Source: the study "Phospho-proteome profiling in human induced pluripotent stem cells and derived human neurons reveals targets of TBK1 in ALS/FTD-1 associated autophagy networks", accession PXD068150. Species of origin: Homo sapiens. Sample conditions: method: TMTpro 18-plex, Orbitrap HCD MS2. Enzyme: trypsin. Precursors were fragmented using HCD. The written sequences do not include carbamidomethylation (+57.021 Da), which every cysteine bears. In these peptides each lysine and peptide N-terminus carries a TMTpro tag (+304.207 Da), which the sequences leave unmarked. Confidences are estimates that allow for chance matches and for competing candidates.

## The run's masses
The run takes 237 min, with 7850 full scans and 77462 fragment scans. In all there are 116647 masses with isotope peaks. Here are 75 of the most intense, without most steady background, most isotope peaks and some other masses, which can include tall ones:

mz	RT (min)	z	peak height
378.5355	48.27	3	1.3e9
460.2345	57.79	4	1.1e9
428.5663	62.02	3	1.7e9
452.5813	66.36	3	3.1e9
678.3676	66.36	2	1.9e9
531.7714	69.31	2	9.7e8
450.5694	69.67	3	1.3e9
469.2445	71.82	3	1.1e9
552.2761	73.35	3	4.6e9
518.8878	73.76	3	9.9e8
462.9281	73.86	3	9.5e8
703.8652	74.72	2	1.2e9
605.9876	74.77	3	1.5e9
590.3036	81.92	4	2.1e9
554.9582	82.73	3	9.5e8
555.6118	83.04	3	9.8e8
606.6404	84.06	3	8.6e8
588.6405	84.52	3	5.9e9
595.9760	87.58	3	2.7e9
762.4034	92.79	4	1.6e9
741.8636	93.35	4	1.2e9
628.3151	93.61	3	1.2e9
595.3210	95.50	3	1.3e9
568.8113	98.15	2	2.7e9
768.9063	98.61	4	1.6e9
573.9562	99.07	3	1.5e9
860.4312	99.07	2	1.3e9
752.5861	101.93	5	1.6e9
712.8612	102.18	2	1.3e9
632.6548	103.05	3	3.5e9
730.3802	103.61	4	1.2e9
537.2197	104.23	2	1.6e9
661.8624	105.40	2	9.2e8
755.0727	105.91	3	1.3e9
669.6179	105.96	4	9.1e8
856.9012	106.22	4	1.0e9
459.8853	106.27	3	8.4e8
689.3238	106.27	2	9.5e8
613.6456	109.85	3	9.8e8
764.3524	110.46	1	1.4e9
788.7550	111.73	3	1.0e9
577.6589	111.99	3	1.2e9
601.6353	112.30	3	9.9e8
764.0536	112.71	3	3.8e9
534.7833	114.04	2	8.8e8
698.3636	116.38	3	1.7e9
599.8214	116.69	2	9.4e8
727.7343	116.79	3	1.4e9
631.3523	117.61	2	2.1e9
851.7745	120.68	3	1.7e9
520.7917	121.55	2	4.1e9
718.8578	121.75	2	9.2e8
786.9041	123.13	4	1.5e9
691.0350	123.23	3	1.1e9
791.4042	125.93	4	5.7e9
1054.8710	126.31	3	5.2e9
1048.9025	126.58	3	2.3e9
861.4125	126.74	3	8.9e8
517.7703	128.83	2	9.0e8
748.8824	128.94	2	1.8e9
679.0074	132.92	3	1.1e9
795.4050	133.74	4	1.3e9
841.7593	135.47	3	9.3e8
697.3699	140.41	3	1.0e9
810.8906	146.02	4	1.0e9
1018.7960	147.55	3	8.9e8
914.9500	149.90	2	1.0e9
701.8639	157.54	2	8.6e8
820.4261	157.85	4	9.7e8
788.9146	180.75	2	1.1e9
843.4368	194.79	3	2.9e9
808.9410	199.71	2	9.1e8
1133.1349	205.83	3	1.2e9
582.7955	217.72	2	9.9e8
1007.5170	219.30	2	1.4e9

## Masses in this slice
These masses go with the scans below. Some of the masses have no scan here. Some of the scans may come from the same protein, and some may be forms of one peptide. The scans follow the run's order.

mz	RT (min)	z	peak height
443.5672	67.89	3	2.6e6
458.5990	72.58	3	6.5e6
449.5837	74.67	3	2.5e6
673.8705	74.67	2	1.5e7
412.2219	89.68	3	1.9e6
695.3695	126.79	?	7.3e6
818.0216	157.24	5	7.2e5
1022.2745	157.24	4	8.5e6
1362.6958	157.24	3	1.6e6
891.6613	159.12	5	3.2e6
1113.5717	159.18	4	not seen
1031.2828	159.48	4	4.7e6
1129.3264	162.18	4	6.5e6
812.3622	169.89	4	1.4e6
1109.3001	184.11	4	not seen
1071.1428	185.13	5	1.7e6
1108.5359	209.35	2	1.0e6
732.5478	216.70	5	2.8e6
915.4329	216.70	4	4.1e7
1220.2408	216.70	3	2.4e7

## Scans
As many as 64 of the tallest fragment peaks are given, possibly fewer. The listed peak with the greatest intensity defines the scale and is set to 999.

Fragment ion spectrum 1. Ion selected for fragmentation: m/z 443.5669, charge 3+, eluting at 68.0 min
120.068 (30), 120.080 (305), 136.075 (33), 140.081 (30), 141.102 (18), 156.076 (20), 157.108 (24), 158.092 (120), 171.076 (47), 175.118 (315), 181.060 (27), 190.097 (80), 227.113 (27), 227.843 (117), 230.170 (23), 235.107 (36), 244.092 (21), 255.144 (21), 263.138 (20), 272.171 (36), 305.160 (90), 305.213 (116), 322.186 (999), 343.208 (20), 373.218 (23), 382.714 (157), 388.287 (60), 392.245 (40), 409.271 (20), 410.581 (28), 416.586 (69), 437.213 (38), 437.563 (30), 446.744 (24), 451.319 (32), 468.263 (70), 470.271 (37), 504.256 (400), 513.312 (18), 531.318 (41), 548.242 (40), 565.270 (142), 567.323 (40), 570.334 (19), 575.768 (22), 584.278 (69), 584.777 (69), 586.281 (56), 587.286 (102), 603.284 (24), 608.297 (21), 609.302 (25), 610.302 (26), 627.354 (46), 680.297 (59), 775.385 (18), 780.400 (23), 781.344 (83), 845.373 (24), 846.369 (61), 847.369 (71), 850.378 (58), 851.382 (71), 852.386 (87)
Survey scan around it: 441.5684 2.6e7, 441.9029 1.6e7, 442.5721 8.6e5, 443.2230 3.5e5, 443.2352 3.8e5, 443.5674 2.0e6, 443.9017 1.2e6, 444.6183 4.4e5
Best candidate: SRTDQDFR - firm
Protein: RNA-binding protein 6 (RBM6, P78332)
Ion assignments:
mz,ion
120.080,immonium F
157.108,y1-H2O
158.092,y1-NH3
175.118,y1
244.092,internal DQ
305.160,y2-NH3
305.213,cleaved tag
322.186,y2
382.714,b4^2
392.245,b1
437.213,y3
437.563,prec-H2O^3
446.744,b5^2
504.256,b6^2
531.318,b2-NH3
548.242,y4-NH3
565.270,y4
680.297,y5
781.344,y6

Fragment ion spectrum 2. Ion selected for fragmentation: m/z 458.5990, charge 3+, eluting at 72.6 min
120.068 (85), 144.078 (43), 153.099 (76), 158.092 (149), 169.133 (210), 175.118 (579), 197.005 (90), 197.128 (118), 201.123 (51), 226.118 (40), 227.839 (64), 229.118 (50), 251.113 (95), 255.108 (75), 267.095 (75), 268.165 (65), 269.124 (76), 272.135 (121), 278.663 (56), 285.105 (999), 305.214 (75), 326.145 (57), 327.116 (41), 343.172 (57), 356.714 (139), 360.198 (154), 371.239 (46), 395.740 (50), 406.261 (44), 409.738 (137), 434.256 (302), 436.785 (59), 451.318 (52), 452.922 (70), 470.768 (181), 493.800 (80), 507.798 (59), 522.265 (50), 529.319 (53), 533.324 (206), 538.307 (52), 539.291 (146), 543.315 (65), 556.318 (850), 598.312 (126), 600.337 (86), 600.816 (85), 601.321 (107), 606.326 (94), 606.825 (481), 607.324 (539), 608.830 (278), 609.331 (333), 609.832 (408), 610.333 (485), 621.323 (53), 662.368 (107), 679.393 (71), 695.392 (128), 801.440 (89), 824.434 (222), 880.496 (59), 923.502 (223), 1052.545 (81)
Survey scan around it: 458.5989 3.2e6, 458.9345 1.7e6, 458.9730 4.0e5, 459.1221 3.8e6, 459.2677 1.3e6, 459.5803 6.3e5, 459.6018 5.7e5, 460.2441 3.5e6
Best candidate: EVERPVANR - firm
Protein: Mediator of DNA damage checkpoint protein 1 (MDC1, Q14676)
Ion assignments:
mz,ion
158.092,y1-NH3
169.133,internal PV-CO
175.118,y1
197.128,internal PV
201.123,internal VE-CO
229.118,internal VE
268.165,internal PVA
272.135,y2-NH3
278.663,y5^2
305.214,cleaved tag
343.172,y3-NH3
356.714,y6^2
360.198,y3
406.261,a1
409.738,b4^2
434.256,b1
452.922,prec-NH3^3
470.768,y8^2
507.798,b6^2
533.324,b2
539.291,y5-NH3
543.315,b7^2
556.318,y5
600.337,b8^2
662.368,b3
695.392,y6-NH3
801.440,b4-NH3
824.434,y7-NH3
923.502,y8-NH3

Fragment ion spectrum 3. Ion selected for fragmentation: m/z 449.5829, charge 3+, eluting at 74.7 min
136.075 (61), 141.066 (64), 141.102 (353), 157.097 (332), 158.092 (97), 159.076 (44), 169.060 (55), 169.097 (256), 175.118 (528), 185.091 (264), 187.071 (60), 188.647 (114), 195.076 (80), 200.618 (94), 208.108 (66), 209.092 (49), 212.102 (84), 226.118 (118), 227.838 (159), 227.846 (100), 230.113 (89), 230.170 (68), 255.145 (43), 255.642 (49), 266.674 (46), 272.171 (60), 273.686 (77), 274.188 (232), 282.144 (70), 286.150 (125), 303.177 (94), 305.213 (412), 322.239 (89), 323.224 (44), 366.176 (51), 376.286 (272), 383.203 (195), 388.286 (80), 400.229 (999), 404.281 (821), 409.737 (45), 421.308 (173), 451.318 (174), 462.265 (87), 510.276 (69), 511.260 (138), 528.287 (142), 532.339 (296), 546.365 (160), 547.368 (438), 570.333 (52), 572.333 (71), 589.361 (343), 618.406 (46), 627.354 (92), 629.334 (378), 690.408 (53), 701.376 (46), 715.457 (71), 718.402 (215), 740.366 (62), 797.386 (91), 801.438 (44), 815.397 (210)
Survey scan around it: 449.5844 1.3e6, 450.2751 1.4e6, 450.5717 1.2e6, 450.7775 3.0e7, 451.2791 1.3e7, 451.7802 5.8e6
Best candidate: VQGETQPQR - firm
Protein: Mediator of DNA damage checkpoint protein 1 (MDC1, Q14676)
Ion assignments:
mz,ion
158.092,y1-NH3
159.076,internal GE-CO
169.060,internal GE-H2O
175.118,y1
187.071,internal GE
200.618,y3^2
212.102,internal TQ-H2O
226.118,internal QP
230.113,internal TQ
286.150,y2-NH3
303.177,y2
305.213,cleaved tag
376.286,a1
383.203,y3-NH3
400.229,y3
404.281,b1
510.276,y4-H2O
511.260,y4-NH3
528.287,y4
532.339,b2
572.333,b3-NH3
589.361,b3
629.334,y5
690.408,a4
701.376,b4-NH3
718.402,b4
740.366,y6-H2O
797.386,y7-H2O
801.438,b5-H2O
815.397,y7

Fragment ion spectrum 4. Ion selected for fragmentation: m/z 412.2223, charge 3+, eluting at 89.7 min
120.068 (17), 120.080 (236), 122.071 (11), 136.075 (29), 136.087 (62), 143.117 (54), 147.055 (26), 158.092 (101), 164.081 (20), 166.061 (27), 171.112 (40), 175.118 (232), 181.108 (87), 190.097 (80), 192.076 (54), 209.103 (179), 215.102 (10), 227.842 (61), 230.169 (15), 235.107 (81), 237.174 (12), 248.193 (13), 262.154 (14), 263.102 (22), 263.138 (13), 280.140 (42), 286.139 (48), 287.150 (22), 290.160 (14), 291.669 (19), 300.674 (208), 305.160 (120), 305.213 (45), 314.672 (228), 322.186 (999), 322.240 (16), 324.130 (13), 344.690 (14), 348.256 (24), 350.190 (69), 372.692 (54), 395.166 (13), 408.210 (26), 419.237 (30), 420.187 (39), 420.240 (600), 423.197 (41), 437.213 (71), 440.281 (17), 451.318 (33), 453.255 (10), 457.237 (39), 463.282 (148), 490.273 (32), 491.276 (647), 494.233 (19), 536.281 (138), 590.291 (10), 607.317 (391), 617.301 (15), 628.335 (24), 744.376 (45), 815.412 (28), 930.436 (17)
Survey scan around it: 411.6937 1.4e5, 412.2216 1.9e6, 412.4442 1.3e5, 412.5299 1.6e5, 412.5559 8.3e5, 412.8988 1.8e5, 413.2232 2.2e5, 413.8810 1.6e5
Best candidate: DAHAVDFR - firm
Protein: RNA-binding protein 6 (RBM6, P78332)
Ion assignments:
mz,ion
120.080,immonium F
143.117,internal AV-CO
158.092,y1-NH3
171.112,internal AV
175.118,y1
181.108,internal AH-CO
209.103,internal AH
215.102,internal VD
235.107,internal DF-CO
263.102,internal DF
280.140,internal AHA
286.139,internal AVD
305.160,y2-NH3
305.213,cleaved tag
314.672,b3^2
322.186,y2
350.190,b4^2
372.692,y6^2
408.210,y7^2
420.187,y3-NH3
420.240,b1
423.197,internal HAVD
437.213,y3
457.237,b6^2
463.282,a2
491.276,b2
536.281,y4
590.291,y5-NH3
607.317,y5
628.335,b3
744.376,y6
815.412,y7

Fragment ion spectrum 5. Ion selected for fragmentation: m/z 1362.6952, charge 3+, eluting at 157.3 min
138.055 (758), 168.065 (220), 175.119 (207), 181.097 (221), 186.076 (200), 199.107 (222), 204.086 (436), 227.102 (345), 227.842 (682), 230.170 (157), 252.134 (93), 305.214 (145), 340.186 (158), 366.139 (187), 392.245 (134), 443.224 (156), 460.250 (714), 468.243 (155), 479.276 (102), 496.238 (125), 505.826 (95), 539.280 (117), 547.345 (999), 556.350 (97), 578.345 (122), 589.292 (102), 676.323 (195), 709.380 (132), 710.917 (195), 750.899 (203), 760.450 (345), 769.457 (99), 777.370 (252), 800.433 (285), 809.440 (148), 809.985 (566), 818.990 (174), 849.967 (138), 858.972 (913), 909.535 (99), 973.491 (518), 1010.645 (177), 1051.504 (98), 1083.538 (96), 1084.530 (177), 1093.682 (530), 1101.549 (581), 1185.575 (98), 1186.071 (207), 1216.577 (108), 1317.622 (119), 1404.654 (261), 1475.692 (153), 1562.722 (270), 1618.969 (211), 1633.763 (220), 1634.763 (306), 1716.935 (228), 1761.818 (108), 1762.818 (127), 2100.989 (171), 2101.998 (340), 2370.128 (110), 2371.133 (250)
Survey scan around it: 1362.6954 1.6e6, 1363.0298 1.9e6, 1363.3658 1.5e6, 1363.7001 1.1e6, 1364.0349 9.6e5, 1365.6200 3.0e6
Best candidate: SSVKT[Phospho]PETVVPTAPELQASASTDQPVTSEPTSR - firm
Protein: Mediator of DNA damage checkpoint protein 1 (MDC1, Q14676)
Ion assignments:
mz,ion
175.119,y1
181.097,internal PT-H2O
199.107,internal PT
227.102,internal PE
305.214,cleaved tag
340.186,internal PEL
392.245,b1
443.224,y4-NH3
460.250,y4
468.243,internal PELQ
479.276,b2
496.238,internal PTAPE
505.826,b4^2
539.280,internal PELQA
547.345,b5-H3PO4^2
578.345,b3
589.292,y5
676.323,y6
709.380,b7^2
710.917,b8-H3PO4^2
750.899,b8-H2O^2
760.450,b9-H3PO4^2
777.370,y7
800.433,b9-H2O^2
809.440,b9^2
809.985,b10-H3PO4^2
849.967,b10-H2O^2
858.972,b10^2
973.491,y9
1010.645,b4
1083.538,y10-H2O
1084.530,y10-NH3
1093.682,b5-H3PO4
1101.549,y10
1185.575,y23^2
1186.071,y23^2 isotope
1216.577,y11
1317.622,y12
1404.654,y13
1475.692,y14
1562.722,y15
1618.969,b10-H3PO4
1633.763,y16
1634.763,y16 isotope
1716.935,b10
1761.818,y17
1762.818,y17 isotope
2100.989,y20
2101.998,y20 isotope
2370.128,y23
2371.133,y23 isotope

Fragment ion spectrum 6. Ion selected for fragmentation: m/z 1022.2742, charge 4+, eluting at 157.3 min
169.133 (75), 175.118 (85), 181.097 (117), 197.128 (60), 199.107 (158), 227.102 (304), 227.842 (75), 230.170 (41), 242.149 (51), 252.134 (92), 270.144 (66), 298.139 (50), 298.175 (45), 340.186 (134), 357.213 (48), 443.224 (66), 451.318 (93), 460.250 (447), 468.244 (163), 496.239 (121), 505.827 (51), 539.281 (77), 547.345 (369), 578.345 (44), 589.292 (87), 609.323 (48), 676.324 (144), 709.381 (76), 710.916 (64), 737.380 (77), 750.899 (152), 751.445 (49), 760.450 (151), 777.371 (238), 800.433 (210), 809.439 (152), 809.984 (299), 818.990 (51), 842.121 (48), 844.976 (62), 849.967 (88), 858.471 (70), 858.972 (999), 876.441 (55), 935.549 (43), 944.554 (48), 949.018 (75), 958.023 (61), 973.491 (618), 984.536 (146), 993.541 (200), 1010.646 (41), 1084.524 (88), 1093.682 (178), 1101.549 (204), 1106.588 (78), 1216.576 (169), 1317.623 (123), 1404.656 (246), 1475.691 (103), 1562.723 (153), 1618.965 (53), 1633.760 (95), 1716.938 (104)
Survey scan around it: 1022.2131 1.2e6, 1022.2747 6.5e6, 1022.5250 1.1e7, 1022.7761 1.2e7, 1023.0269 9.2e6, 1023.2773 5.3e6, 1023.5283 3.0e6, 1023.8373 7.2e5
The same neutral mass as scan 5, in a different charge state and at about the same time. Shared peaks include scan 5's y9, y10, y11, y12, y13, y14, y15 and y16.
Best candidate: SSVKT[Phospho]PETVVPTAPELQASASTDQPVTSEPTSR - firm
Protein: Mediator of DNA damage checkpoint protein 1 (MDC1, Q14676)
Ion assignments:
mz,ion
169.133,internal VP-CO
175.118,y1
181.097,internal PT-H2O
197.128,internal VP
199.107,internal PT
227.102,internal PE
242.149,internal LQ
252.134,internal PTA-H2O
270.144,internal PTA
298.139,internal APE
298.175,internal VPT
340.186,internal PEL
443.224,y4-NH3
460.250,y4
468.244,internal PELQ
496.239,internal PTAPE
505.827,b4^2
539.281,internal PELQA
547.345,b5-H3PO4^2
578.345,b3
589.292,y5
609.323,internal PTAPEL
676.324,y6
709.381,b7^2
710.916,b8-H3PO4^2
750.899,b8-H2O^2
760.450,b9-H3PO4^2
777.371,y7
800.433,b9-H2O^2
809.439,b9^2
809.984,b10-H3PO4^2
849.967,b10-H2O^2
858.972,b10^2
876.441,y8
944.554,b13-H3PO4^2
949.018,b12-H2O^2
958.023,b12^2
973.491,y9
984.536,b13-H2O^2
993.541,b13^2
1010.646,b4
1084.524,y10-NH3
1093.682,b5-H3PO4
1101.549,y10
1106.588,b15^2
1216.576,y11
1317.623,y12
1404.656,y13
1475.691,y14
1562.723,y15
1618.965,b10-H3PO4
1633.760,y16
1716.938,b10

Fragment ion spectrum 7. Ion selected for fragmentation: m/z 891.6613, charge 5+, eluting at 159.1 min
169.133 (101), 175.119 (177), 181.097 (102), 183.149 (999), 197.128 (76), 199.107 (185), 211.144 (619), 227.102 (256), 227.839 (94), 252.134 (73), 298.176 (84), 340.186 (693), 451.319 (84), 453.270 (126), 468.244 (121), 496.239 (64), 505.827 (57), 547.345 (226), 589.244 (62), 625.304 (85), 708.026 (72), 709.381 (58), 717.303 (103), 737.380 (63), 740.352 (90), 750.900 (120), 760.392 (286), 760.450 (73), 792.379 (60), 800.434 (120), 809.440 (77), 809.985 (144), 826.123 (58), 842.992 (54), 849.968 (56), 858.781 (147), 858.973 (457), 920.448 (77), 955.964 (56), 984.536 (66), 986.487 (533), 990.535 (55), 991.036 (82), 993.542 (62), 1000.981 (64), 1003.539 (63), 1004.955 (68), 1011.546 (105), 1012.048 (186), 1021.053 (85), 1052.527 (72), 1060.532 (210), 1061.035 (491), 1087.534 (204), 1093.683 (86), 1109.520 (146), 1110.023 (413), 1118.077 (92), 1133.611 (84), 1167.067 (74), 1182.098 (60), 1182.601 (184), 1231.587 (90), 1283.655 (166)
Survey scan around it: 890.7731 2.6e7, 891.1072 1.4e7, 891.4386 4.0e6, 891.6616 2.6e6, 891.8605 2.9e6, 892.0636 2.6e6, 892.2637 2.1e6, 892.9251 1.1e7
Best candidate: SSVKT[Phospho]PETVVPTAPELQPSTSTDQPVTPEPTSQATR as its M+2 isotope - fair / SS[Phospho]VKTPETVVPTAPELQPSTSTDQPVTPEPTSQATR as its M+2 isotope - speculative
Localization is not certain.
Protein: Mediator of DNA damage checkpoint protein 1 (MDC1, Q14676)
Ion assignments, assuming the first:
mz,ion
175.119,y1
298.176,internal VPT
340.186,internal PEL
468.244,internal PELQ
496.239,internal PTAPE
505.827,b4^2
547.345,b5-H3PO4^2
589.244,internal PSTSTD
709.381,b7^2
750.900,b8-H2O^2
760.392,y7
760.450,b9-H3PO4^2
800.434,b9-H2O^2
809.440,b9^2
809.985,b10-H3PO4^2
849.968,b10-H2O^2
858.973,b10^2
984.536,b13-H2O^2
986.487,y9
993.542,b13^2
1087.534,y10
1093.683,b5-H3PO4
1283.655,y12

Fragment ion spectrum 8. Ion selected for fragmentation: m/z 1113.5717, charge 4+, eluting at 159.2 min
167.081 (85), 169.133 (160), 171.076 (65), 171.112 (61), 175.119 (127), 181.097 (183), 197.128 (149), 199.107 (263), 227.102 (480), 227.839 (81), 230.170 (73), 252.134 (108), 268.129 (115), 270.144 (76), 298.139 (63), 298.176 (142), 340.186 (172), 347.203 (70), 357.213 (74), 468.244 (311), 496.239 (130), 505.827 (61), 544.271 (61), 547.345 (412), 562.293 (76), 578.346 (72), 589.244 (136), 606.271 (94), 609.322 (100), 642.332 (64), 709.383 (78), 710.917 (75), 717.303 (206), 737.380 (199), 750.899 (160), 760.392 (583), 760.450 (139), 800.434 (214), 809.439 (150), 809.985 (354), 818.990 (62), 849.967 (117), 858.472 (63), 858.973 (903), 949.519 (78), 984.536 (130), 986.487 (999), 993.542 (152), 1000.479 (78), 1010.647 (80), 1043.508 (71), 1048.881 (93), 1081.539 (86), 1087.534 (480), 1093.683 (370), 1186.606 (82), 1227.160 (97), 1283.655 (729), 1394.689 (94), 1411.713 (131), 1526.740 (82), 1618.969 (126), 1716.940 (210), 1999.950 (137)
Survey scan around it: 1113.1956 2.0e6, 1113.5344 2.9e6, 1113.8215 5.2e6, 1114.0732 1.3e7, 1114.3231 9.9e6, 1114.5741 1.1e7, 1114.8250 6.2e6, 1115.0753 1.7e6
Best candidate: SSVKT[Phospho]PETVVPAAPELQPSTSTDQPVTPEPTSRATR as its M+1 isotope - speculative / SSVKT[Phospho]PETVVPAAPELQ[Deamidated]PSTSTDQPVTPEPTSRATR - speculative / SSVKT[Phospho]PETVVPAAPELQPSTSTDQ[Deamidated]PVTPEPTSRATR - speculative
Either deamidation, or the instrument picked a heavier isotope.
Protein: Mediator of DNA damage checkpoint protein 1 (MDC1, Q14676)
Ion assignments, assuming the first:
mz,ion
175.119,y1
298.139,internal APE
298.176,internal PVT
340.186,internal PEL
347.203,y3
468.244,internal PELQ
505.827,b4^2
547.345,b5-H3PO4^2
578.346,b3
589.244,internal PSTSTD
709.383,b7^2
710.917,b8-H3PO4^2
750.899,b8-H2O^2
760.450,b9-H3PO4^2
800.434,b9-H2O^2
809.439,b9^2
809.985,b10-H3PO4^2
849.967,b10-H2O^2
858.973,b10^2
1010.647,b4
1093.683,b5-H3PO4
1618.969,b10-H3PO4
1716.940,b10

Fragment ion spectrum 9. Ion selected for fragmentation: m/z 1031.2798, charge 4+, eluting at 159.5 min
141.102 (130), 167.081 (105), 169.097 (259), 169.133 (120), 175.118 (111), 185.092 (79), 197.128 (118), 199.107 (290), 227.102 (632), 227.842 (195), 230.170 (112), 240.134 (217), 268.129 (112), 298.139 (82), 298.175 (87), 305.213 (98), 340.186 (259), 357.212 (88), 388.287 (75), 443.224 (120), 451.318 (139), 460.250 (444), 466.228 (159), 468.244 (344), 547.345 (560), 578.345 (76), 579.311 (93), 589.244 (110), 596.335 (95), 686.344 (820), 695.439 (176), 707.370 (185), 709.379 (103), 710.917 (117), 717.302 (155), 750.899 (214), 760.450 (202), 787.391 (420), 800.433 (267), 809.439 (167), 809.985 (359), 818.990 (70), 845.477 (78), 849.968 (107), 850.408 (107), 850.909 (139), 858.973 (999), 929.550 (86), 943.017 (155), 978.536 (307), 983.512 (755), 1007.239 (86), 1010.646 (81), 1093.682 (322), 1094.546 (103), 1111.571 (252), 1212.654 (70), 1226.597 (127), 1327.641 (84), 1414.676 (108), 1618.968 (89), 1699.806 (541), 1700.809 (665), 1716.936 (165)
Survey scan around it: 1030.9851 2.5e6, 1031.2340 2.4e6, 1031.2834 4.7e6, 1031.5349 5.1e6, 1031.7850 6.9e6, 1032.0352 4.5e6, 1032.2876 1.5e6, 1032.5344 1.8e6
Best candidate: SSVKT[Phospho]PETVVPAAPELQPSTSTDQPVTPEPTSR - firm
Protein: Mediator of DNA damage checkpoint protein 1 (MDC1, Q14676)
Ion assignments:
mz,ion
141.102,internal PA-CO
167.081,internal PS-H2O
169.097,internal PA
169.133,internal VP-CO
175.118,y1
185.092,internal PS
197.128,internal VP
199.107,internal TP
227.102,internal PE
240.134,internal PAA
298.139,internal APE
298.175,internal PVT
305.213,cleaved tag
340.186,internal PEL
443.224,y4-NH3
460.250,y4
466.228,internal PAAPE
468.244,internal PELQ
547.345,b5-H3PO4^2
578.345,b3
579.311,internal PAAPEL
589.244,internal PSTSTD
596.335,b5^2
686.344,y6
709.379,b7^2
710.917,b8-H3PO4^2
750.899,b8-H2O^2
760.450,b9-H3PO4^2
787.391,y7
800.433,b9-H2O^2
809.439,b9^2
809.985,b10-H3PO4^2
849.968,b10-H2O^2
850.408,y16^2
850.909,y16^2 isotope
858.973,b10^2
929.550,b13-H3PO4^2
943.017,b12^2
978.536,b13^2
983.512,y9
1010.646,b4
1093.682,b5-H3PO4
1094.546,y10-NH3
1111.571,y10
1226.597,y11
1327.641,y12
1414.676,y13
1618.968,b10-H3PO4
1699.806,y16
1700.809,y16 isotope
1716.936,b10

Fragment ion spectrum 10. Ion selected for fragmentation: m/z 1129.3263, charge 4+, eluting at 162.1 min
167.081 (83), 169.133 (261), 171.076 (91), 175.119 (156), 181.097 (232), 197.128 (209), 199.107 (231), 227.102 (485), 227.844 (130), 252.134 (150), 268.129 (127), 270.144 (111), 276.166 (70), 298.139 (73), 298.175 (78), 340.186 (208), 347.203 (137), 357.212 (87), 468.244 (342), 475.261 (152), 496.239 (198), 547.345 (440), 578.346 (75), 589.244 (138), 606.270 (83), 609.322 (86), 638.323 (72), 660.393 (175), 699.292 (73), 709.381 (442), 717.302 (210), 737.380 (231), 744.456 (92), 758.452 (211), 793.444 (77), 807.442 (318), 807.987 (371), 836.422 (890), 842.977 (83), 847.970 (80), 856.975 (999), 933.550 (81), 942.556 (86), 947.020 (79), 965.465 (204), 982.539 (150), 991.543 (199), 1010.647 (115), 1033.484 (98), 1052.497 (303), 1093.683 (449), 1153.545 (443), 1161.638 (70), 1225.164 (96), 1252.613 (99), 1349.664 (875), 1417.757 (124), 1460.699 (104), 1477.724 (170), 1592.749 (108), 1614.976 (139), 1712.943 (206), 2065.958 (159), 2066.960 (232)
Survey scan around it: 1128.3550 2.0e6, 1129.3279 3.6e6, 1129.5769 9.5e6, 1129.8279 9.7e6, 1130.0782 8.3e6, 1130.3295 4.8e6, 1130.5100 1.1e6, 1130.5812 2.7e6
Best candidate: SSVKT[Phospho]PEPVVPTAPELQPSTSTDQPVTSEPTYQATR - firm
Protein: Mediator of DNA damage checkpoint protein 1 (MDC1, Q14676)
Ion assignments:
mz,ion
169.133,internal PV-CO
175.119,y1
181.097,internal PT-H2O
197.128,internal PV
199.107,internal PT
227.102,internal PE
252.134,internal PTA-H2O
270.144,internal PTA
276.166,y2
298.139,internal APE
298.175,internal VPT
340.186,internal PEL
347.203,y3
468.244,internal PELQ
475.261,y4
496.239,internal PTAPE
547.345,b5-H3PO4^2
578.346,b3
589.244,internal PSTSTD
609.322,internal PTAPEL
638.323,y5
660.393,b7-H3PO4^2
709.381,b7^2
758.452,b9-H3PO4^2
807.442,b9^2
807.987,b10-H3PO4^2
836.422,y7
847.970,b10-H2O^2
856.975,b10^2
942.556,b13-H3PO4^2
947.020,b12-H2O^2
965.465,y8
982.539,b13-H2O^2
991.543,b13^2
1010.647,b4
1033.484,y19^2
1052.497,y9
1093.683,b5-H3PO4
1153.545,y10
1225.164,b17^2
1252.613,y11
1349.664,y12
1417.757,b7
1460.699,y13-NH3
1477.724,y13
1592.749,y14
1614.976,b10-H3PO4
1712.943,b10
2065.958,y19
2066.960,y19 isotope

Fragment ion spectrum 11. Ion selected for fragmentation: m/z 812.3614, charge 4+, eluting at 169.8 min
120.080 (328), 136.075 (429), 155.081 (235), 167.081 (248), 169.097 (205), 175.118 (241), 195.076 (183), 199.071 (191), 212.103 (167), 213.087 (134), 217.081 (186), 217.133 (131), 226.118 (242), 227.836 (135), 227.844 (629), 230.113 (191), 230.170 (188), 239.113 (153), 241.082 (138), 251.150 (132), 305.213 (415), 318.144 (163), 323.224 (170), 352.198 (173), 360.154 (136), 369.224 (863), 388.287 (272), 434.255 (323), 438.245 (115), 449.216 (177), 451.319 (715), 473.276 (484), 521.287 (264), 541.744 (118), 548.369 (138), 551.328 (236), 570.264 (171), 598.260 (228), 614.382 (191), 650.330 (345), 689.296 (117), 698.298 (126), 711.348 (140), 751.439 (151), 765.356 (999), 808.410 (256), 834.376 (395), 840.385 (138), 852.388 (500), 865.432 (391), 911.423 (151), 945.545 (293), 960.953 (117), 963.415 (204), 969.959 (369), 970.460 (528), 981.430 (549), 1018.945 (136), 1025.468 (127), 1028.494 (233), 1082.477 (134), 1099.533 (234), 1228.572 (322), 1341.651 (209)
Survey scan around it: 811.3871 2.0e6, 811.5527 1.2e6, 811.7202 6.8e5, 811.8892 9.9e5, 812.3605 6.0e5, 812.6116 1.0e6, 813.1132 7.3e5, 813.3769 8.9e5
Best candidate: ESEDSETQPFDTHLEAYGPCLS[Phospho]PPR - firm
Protein: Mediator of DNA damage checkpoint protein 1 (MDC1, Q14676)
Ion assignments:
mz,ion
120.080,immonium F
136.075,immonium Y
155.081,internal GP
175.118,y1
199.071,internal SE-H2O
212.103,internal TQ-H2O
217.081,internal SE
226.118,internal QP
230.113,internal TQ
239.113,internal TH
251.150,internal HL
305.213,cleaved tag
318.144,internal YGP
352.198,y3-NH3
360.154,internal PFD
369.224,y3
434.255,b1
438.245,y4-H3PO4
521.287,b2
551.328,y5-H3PO4
598.260,y15^3
650.330,b3
711.348,internal PFDTHL
765.356,b4
808.410,y7-H3PO4
834.376,b5-H2O
852.388,b5
865.432,y8-H3PO4
963.415,y8
969.959,y17-H3PO4^2
970.460,y17-H3PO4^2 isotope
981.430,b6
1018.945,y17^2
1025.468,b15^2
1028.494,y9-H3PO4
1082.477,b7
1099.533,y10-H3PO4
1228.572,y11-H3PO4
1341.651,y12-H3PO4

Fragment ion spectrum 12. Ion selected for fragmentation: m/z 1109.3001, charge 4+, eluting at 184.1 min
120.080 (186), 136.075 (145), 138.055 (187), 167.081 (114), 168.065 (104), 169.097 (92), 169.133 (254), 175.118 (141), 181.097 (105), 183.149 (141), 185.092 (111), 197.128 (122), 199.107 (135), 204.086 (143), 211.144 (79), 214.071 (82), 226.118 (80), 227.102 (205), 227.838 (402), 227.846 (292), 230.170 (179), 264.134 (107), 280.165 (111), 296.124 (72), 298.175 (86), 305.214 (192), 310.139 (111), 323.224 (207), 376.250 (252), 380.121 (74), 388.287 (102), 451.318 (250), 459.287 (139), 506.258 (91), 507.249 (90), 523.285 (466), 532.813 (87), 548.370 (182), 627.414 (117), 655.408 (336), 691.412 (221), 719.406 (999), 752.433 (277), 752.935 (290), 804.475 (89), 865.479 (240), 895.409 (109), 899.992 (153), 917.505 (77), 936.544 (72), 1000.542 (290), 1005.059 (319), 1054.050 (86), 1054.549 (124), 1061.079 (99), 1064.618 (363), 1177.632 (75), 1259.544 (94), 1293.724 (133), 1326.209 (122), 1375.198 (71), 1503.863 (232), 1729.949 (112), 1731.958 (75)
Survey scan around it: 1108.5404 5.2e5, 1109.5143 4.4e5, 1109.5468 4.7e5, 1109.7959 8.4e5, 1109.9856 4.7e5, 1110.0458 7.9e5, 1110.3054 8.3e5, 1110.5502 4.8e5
Best candidate: AM[Oxidation]PVPTT[Phospho]PEFQSPVTTDQPIS[Phospho]PEPITQPSCIKR - tentative / AM[Oxidation]PVPTTPEFQS[Phospho]PVTTDQPIS[Phospho]PEPITQPSCIKR - speculative
Localization is not certain.
Protein: Mediator of DNA damage checkpoint protein 1 (MDC1, Q14676), if the peptide is right
Ion assignments, assuming the first:
mz,ion
120.080,immonium F
175.118,y1
280.165,internal VPT-H2O
298.175,internal VPT
305.214,cleaved tag
376.250,b1
380.121,internal PTT[Phospho]
459.287,b2-CH4SO
523.285,b2
532.813,y6^2
655.408,b4-CH4SO
691.412,a4
719.406,b4
752.433,y10^2
752.935,y10^2 isotope
865.479,y12^2
899.992,y13-H3PO4^2
917.505,b6
1000.542,b7-H3PO4
1005.059,y15-H3PO4^2
1054.050,y15^2
1054.549,y15^2 isotope
1064.618,y6
1293.724,y8
1503.863,y10
1729.949,y12

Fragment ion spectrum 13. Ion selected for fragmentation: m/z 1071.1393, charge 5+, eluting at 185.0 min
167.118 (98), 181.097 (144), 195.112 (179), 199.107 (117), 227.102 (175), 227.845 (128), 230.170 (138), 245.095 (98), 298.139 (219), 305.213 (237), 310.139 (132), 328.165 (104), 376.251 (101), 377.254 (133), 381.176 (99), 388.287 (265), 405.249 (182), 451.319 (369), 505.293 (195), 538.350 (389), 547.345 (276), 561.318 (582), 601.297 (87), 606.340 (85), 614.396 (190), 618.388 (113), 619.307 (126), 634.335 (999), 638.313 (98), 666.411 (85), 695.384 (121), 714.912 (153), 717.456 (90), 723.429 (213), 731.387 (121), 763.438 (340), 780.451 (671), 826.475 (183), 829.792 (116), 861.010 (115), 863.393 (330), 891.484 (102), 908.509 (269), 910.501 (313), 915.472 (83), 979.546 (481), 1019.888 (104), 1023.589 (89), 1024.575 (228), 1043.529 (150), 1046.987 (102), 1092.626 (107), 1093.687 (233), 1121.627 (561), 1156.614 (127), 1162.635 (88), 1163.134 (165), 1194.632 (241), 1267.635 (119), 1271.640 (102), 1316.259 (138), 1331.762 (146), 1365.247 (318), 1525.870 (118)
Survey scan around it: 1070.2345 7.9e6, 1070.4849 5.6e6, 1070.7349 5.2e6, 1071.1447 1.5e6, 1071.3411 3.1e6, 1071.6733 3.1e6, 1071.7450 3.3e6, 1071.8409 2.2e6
Best candidate: SSVKT[Phospho]PKPVEPAASDLEPFT[Phospho]PTDQSVT[Phospho]PEAIAQGGQSK - speculative / SSVKT[Phospho]PKPVEPAASDLEPFT[Phospho]PTDQS[Phospho]VTPEAIAQGGQSK - speculative / S[Phospho]SVKTPKPVEPAASDLEPFT[Phospho]PTDQSVT[Phospho]PEAIAQGGQSK - speculative / SS[Phospho]VKTPKPVEPAASDLEPFT[Phospho]PTDQSVT[Phospho]PEAIAQGGQSK - speculative
Localization is not certain.
Protein: Mediator of DNA damage checkpoint protein 1 (MDC1, Q14676), if the peptide is right
Ion assignments, assuming the first:
mz,ion
298.139,internal EPA
305.213,cleaved tag
451.319,y1
538.350,y2
547.345,b5-H3PO4^2
666.411,y3
695.384,y11^2
723.429,y4
780.451,y5
829.792,b15^3
861.010,b7^2
891.484,y6-NH3
908.509,y6
910.501,b17^3
979.546,y7
1023.589,b10^2
1092.626,y8
1093.687,b5-H3PO4
1316.259,b17-H3PO4^2
1365.247,b17^2

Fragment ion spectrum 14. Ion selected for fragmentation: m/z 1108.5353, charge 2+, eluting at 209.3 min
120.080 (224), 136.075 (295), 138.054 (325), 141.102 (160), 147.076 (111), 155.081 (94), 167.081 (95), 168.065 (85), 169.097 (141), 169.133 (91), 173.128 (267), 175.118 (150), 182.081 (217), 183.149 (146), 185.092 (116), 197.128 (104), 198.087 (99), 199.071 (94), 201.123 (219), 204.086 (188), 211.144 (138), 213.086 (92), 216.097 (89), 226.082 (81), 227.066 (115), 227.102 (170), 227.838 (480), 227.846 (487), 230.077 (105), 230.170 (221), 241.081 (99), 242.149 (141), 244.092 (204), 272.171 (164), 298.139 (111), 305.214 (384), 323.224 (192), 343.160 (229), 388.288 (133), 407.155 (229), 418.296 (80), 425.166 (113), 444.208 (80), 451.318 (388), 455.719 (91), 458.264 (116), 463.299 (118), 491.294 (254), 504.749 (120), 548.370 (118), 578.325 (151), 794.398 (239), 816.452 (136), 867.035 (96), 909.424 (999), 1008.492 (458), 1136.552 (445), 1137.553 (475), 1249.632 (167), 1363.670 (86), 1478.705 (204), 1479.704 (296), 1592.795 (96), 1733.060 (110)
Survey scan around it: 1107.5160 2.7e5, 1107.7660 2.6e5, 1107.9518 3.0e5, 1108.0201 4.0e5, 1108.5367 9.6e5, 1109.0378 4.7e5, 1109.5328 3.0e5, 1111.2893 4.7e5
Best candidate: WSTDDVQINDISLQDY - firm
Protein: Small ribosomal subunit protein uS7 (RPS5, P46782)
Ion assignments:
mz,ion
136.075,immonium Y
182.081,y1
305.214,cleaved tag
343.160,internal DVQ
407.155,y3-H2O
425.166,y3
444.208,internal SLQD
463.299,a1
491.294,b1
578.325,b2
794.398,b4
909.424,b5
1008.492,b6
1136.552,b7
1137.553,b7 isotope
1249.632,b8
1363.670,b9
1478.705,b10
1479.704,b10 isotope

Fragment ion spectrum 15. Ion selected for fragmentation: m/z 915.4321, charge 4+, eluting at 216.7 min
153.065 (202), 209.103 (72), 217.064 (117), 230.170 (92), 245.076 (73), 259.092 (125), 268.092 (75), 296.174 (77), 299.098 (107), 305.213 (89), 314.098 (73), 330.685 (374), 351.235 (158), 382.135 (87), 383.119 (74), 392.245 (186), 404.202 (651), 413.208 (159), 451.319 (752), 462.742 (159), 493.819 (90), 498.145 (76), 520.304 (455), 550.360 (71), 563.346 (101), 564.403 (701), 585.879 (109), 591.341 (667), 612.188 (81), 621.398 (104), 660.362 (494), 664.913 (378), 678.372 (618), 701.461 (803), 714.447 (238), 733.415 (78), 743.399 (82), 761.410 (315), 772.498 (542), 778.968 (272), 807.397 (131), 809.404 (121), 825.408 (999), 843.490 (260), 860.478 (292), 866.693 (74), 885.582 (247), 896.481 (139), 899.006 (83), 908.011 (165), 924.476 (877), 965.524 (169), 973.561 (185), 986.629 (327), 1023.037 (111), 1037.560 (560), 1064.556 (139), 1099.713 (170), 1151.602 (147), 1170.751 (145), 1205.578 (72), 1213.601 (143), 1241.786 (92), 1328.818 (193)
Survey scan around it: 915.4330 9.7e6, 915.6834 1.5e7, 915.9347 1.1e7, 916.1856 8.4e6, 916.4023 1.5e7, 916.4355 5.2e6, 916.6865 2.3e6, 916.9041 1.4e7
Best candidate: SQASM[Oxidation]VINS[Phospho]DT[Phospho]DDEEEVSAALTLAHLK - firm
Protein: Mediator of DNA damage checkpoint protein 1 (MDC1, Q14676)
Ion assignments:
mz,ion
209.103,internal AH
245.076,internal DE
259.092,internal EE
305.213,cleaved tag
351.235,y3^2
392.245,b1
451.319,y1
493.819,y6^2
520.304,b2
550.360,y7^2
563.346,a3
564.403,y2
585.879,y8^2
591.341,b3
621.398,y9^2
660.362,b4-H2O
664.913,y10^2
678.372,b4
701.461,y3
714.447,y11^2
761.410,b5-CH4SO
772.498,y4
778.968,y12^2
807.397,b5-H2O
825.408,b5
843.490,y13^2
860.478,b6-CH4SO
885.582,y5
896.481,a6
899.006,y14-H2O^2
908.011,y14^2
924.476,b6
965.524,y15^2
973.561,b7-CH4SO
986.629,y6
1023.037,y16^2
1037.560,b7
1064.556,y17-H3PO4^2
1099.713,y7
1151.602,b8
1170.751,y8
1205.578,y19-H3PO4^2
1241.786,y9
1328.818,y10

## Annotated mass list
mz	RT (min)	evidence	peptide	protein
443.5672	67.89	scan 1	SRTDQDFR	RBM6
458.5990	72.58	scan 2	EVERPVANR	MDC1
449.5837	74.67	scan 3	VQGETQPQR	MDC1
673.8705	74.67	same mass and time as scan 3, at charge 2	VQGETQPQR	MDC1
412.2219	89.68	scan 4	DAHAVDFR	RBM6
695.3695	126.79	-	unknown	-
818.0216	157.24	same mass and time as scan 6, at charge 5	SSVKT[Phospho]PETVVPTAPELQASASTDQPVTSEPTSR	MDC1
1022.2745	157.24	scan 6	SSVKT[Phospho]PETVVPTAPELQASASTDQPVTSEPTSR	MDC1
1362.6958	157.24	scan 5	SSVKT[Phospho]PETVVPTAPELQASASTDQPVTSEPTSR	MDC1
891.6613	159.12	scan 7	SSVKT[Phospho]PETVVPTAPELQPSTSTDQPVTPEPTSQATR as its M+2 isotope (site uncertain)	MDC1
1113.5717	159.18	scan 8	SSVKT[Phospho]PETVVPAAPELQPSTSTDQPVTPEPTSRATR as its M+1 isotope (uncertain)	MDC1
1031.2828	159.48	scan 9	SSVKT[Phospho]PETVVPAAPELQPSTSTDQPVTPEPTSR	MDC1
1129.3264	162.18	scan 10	SSVKT[Phospho]PEPVVPTAPELQPSTSTDQPVTSEPTYQATR	MDC1
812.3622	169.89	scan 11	ESEDSETQPFDTHLEAYGPCLS[Phospho]PPR	MDC1
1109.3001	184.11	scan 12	AM[Oxidation]PVPTT[Phospho]PEFQSPVTTDQPIS[Phospho]PEPITQPSCIKR (uncertain)	MDC1, if the peptide is right
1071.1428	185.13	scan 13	SSVKT[Phospho]PKPVEPAASDLEPFT[Phospho]PTDQSVT[Phospho]PEAIAQGGQSK (only a guess)	MDC1, if the peptide is right
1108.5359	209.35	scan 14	WSTDDVQINDISLQDY	RPS5
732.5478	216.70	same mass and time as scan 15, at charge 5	SQASM[Oxidation]VINS[Phospho]DT[Phospho]DDEEEVSAALTLAHLK	MDC1
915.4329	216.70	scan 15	SQASM[Oxidation]VINS[Phospho]DT[Phospho]DDEEEVSAALTLAHLK	MDC1
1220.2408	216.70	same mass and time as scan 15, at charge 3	SQASM[Oxidation]VINS[Phospho]DT[Phospho]DDEEEVSAALTLAHLK	MDC1

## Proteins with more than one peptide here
- Scans 1 and 4: 2 peptides of RNA-binding protein 6 (RBM6, P78332). These scans cover residues 159-166 and 263-270 of its 1123 residues.
- Scans 2, 3, 5, 6, 7, 8, 9, 10, 11 and 15: 9 peptides of Mediator of DNA damage checkpoint protein 1 (MDC1, Q14676). These scans cover residues 153-161, 394-420, 759-783, 918-926, 1235-1270, 1440-1475, 1481-1513 and 1522-1557 of its 2089 residues. Scans 12 and 13 may belong here too.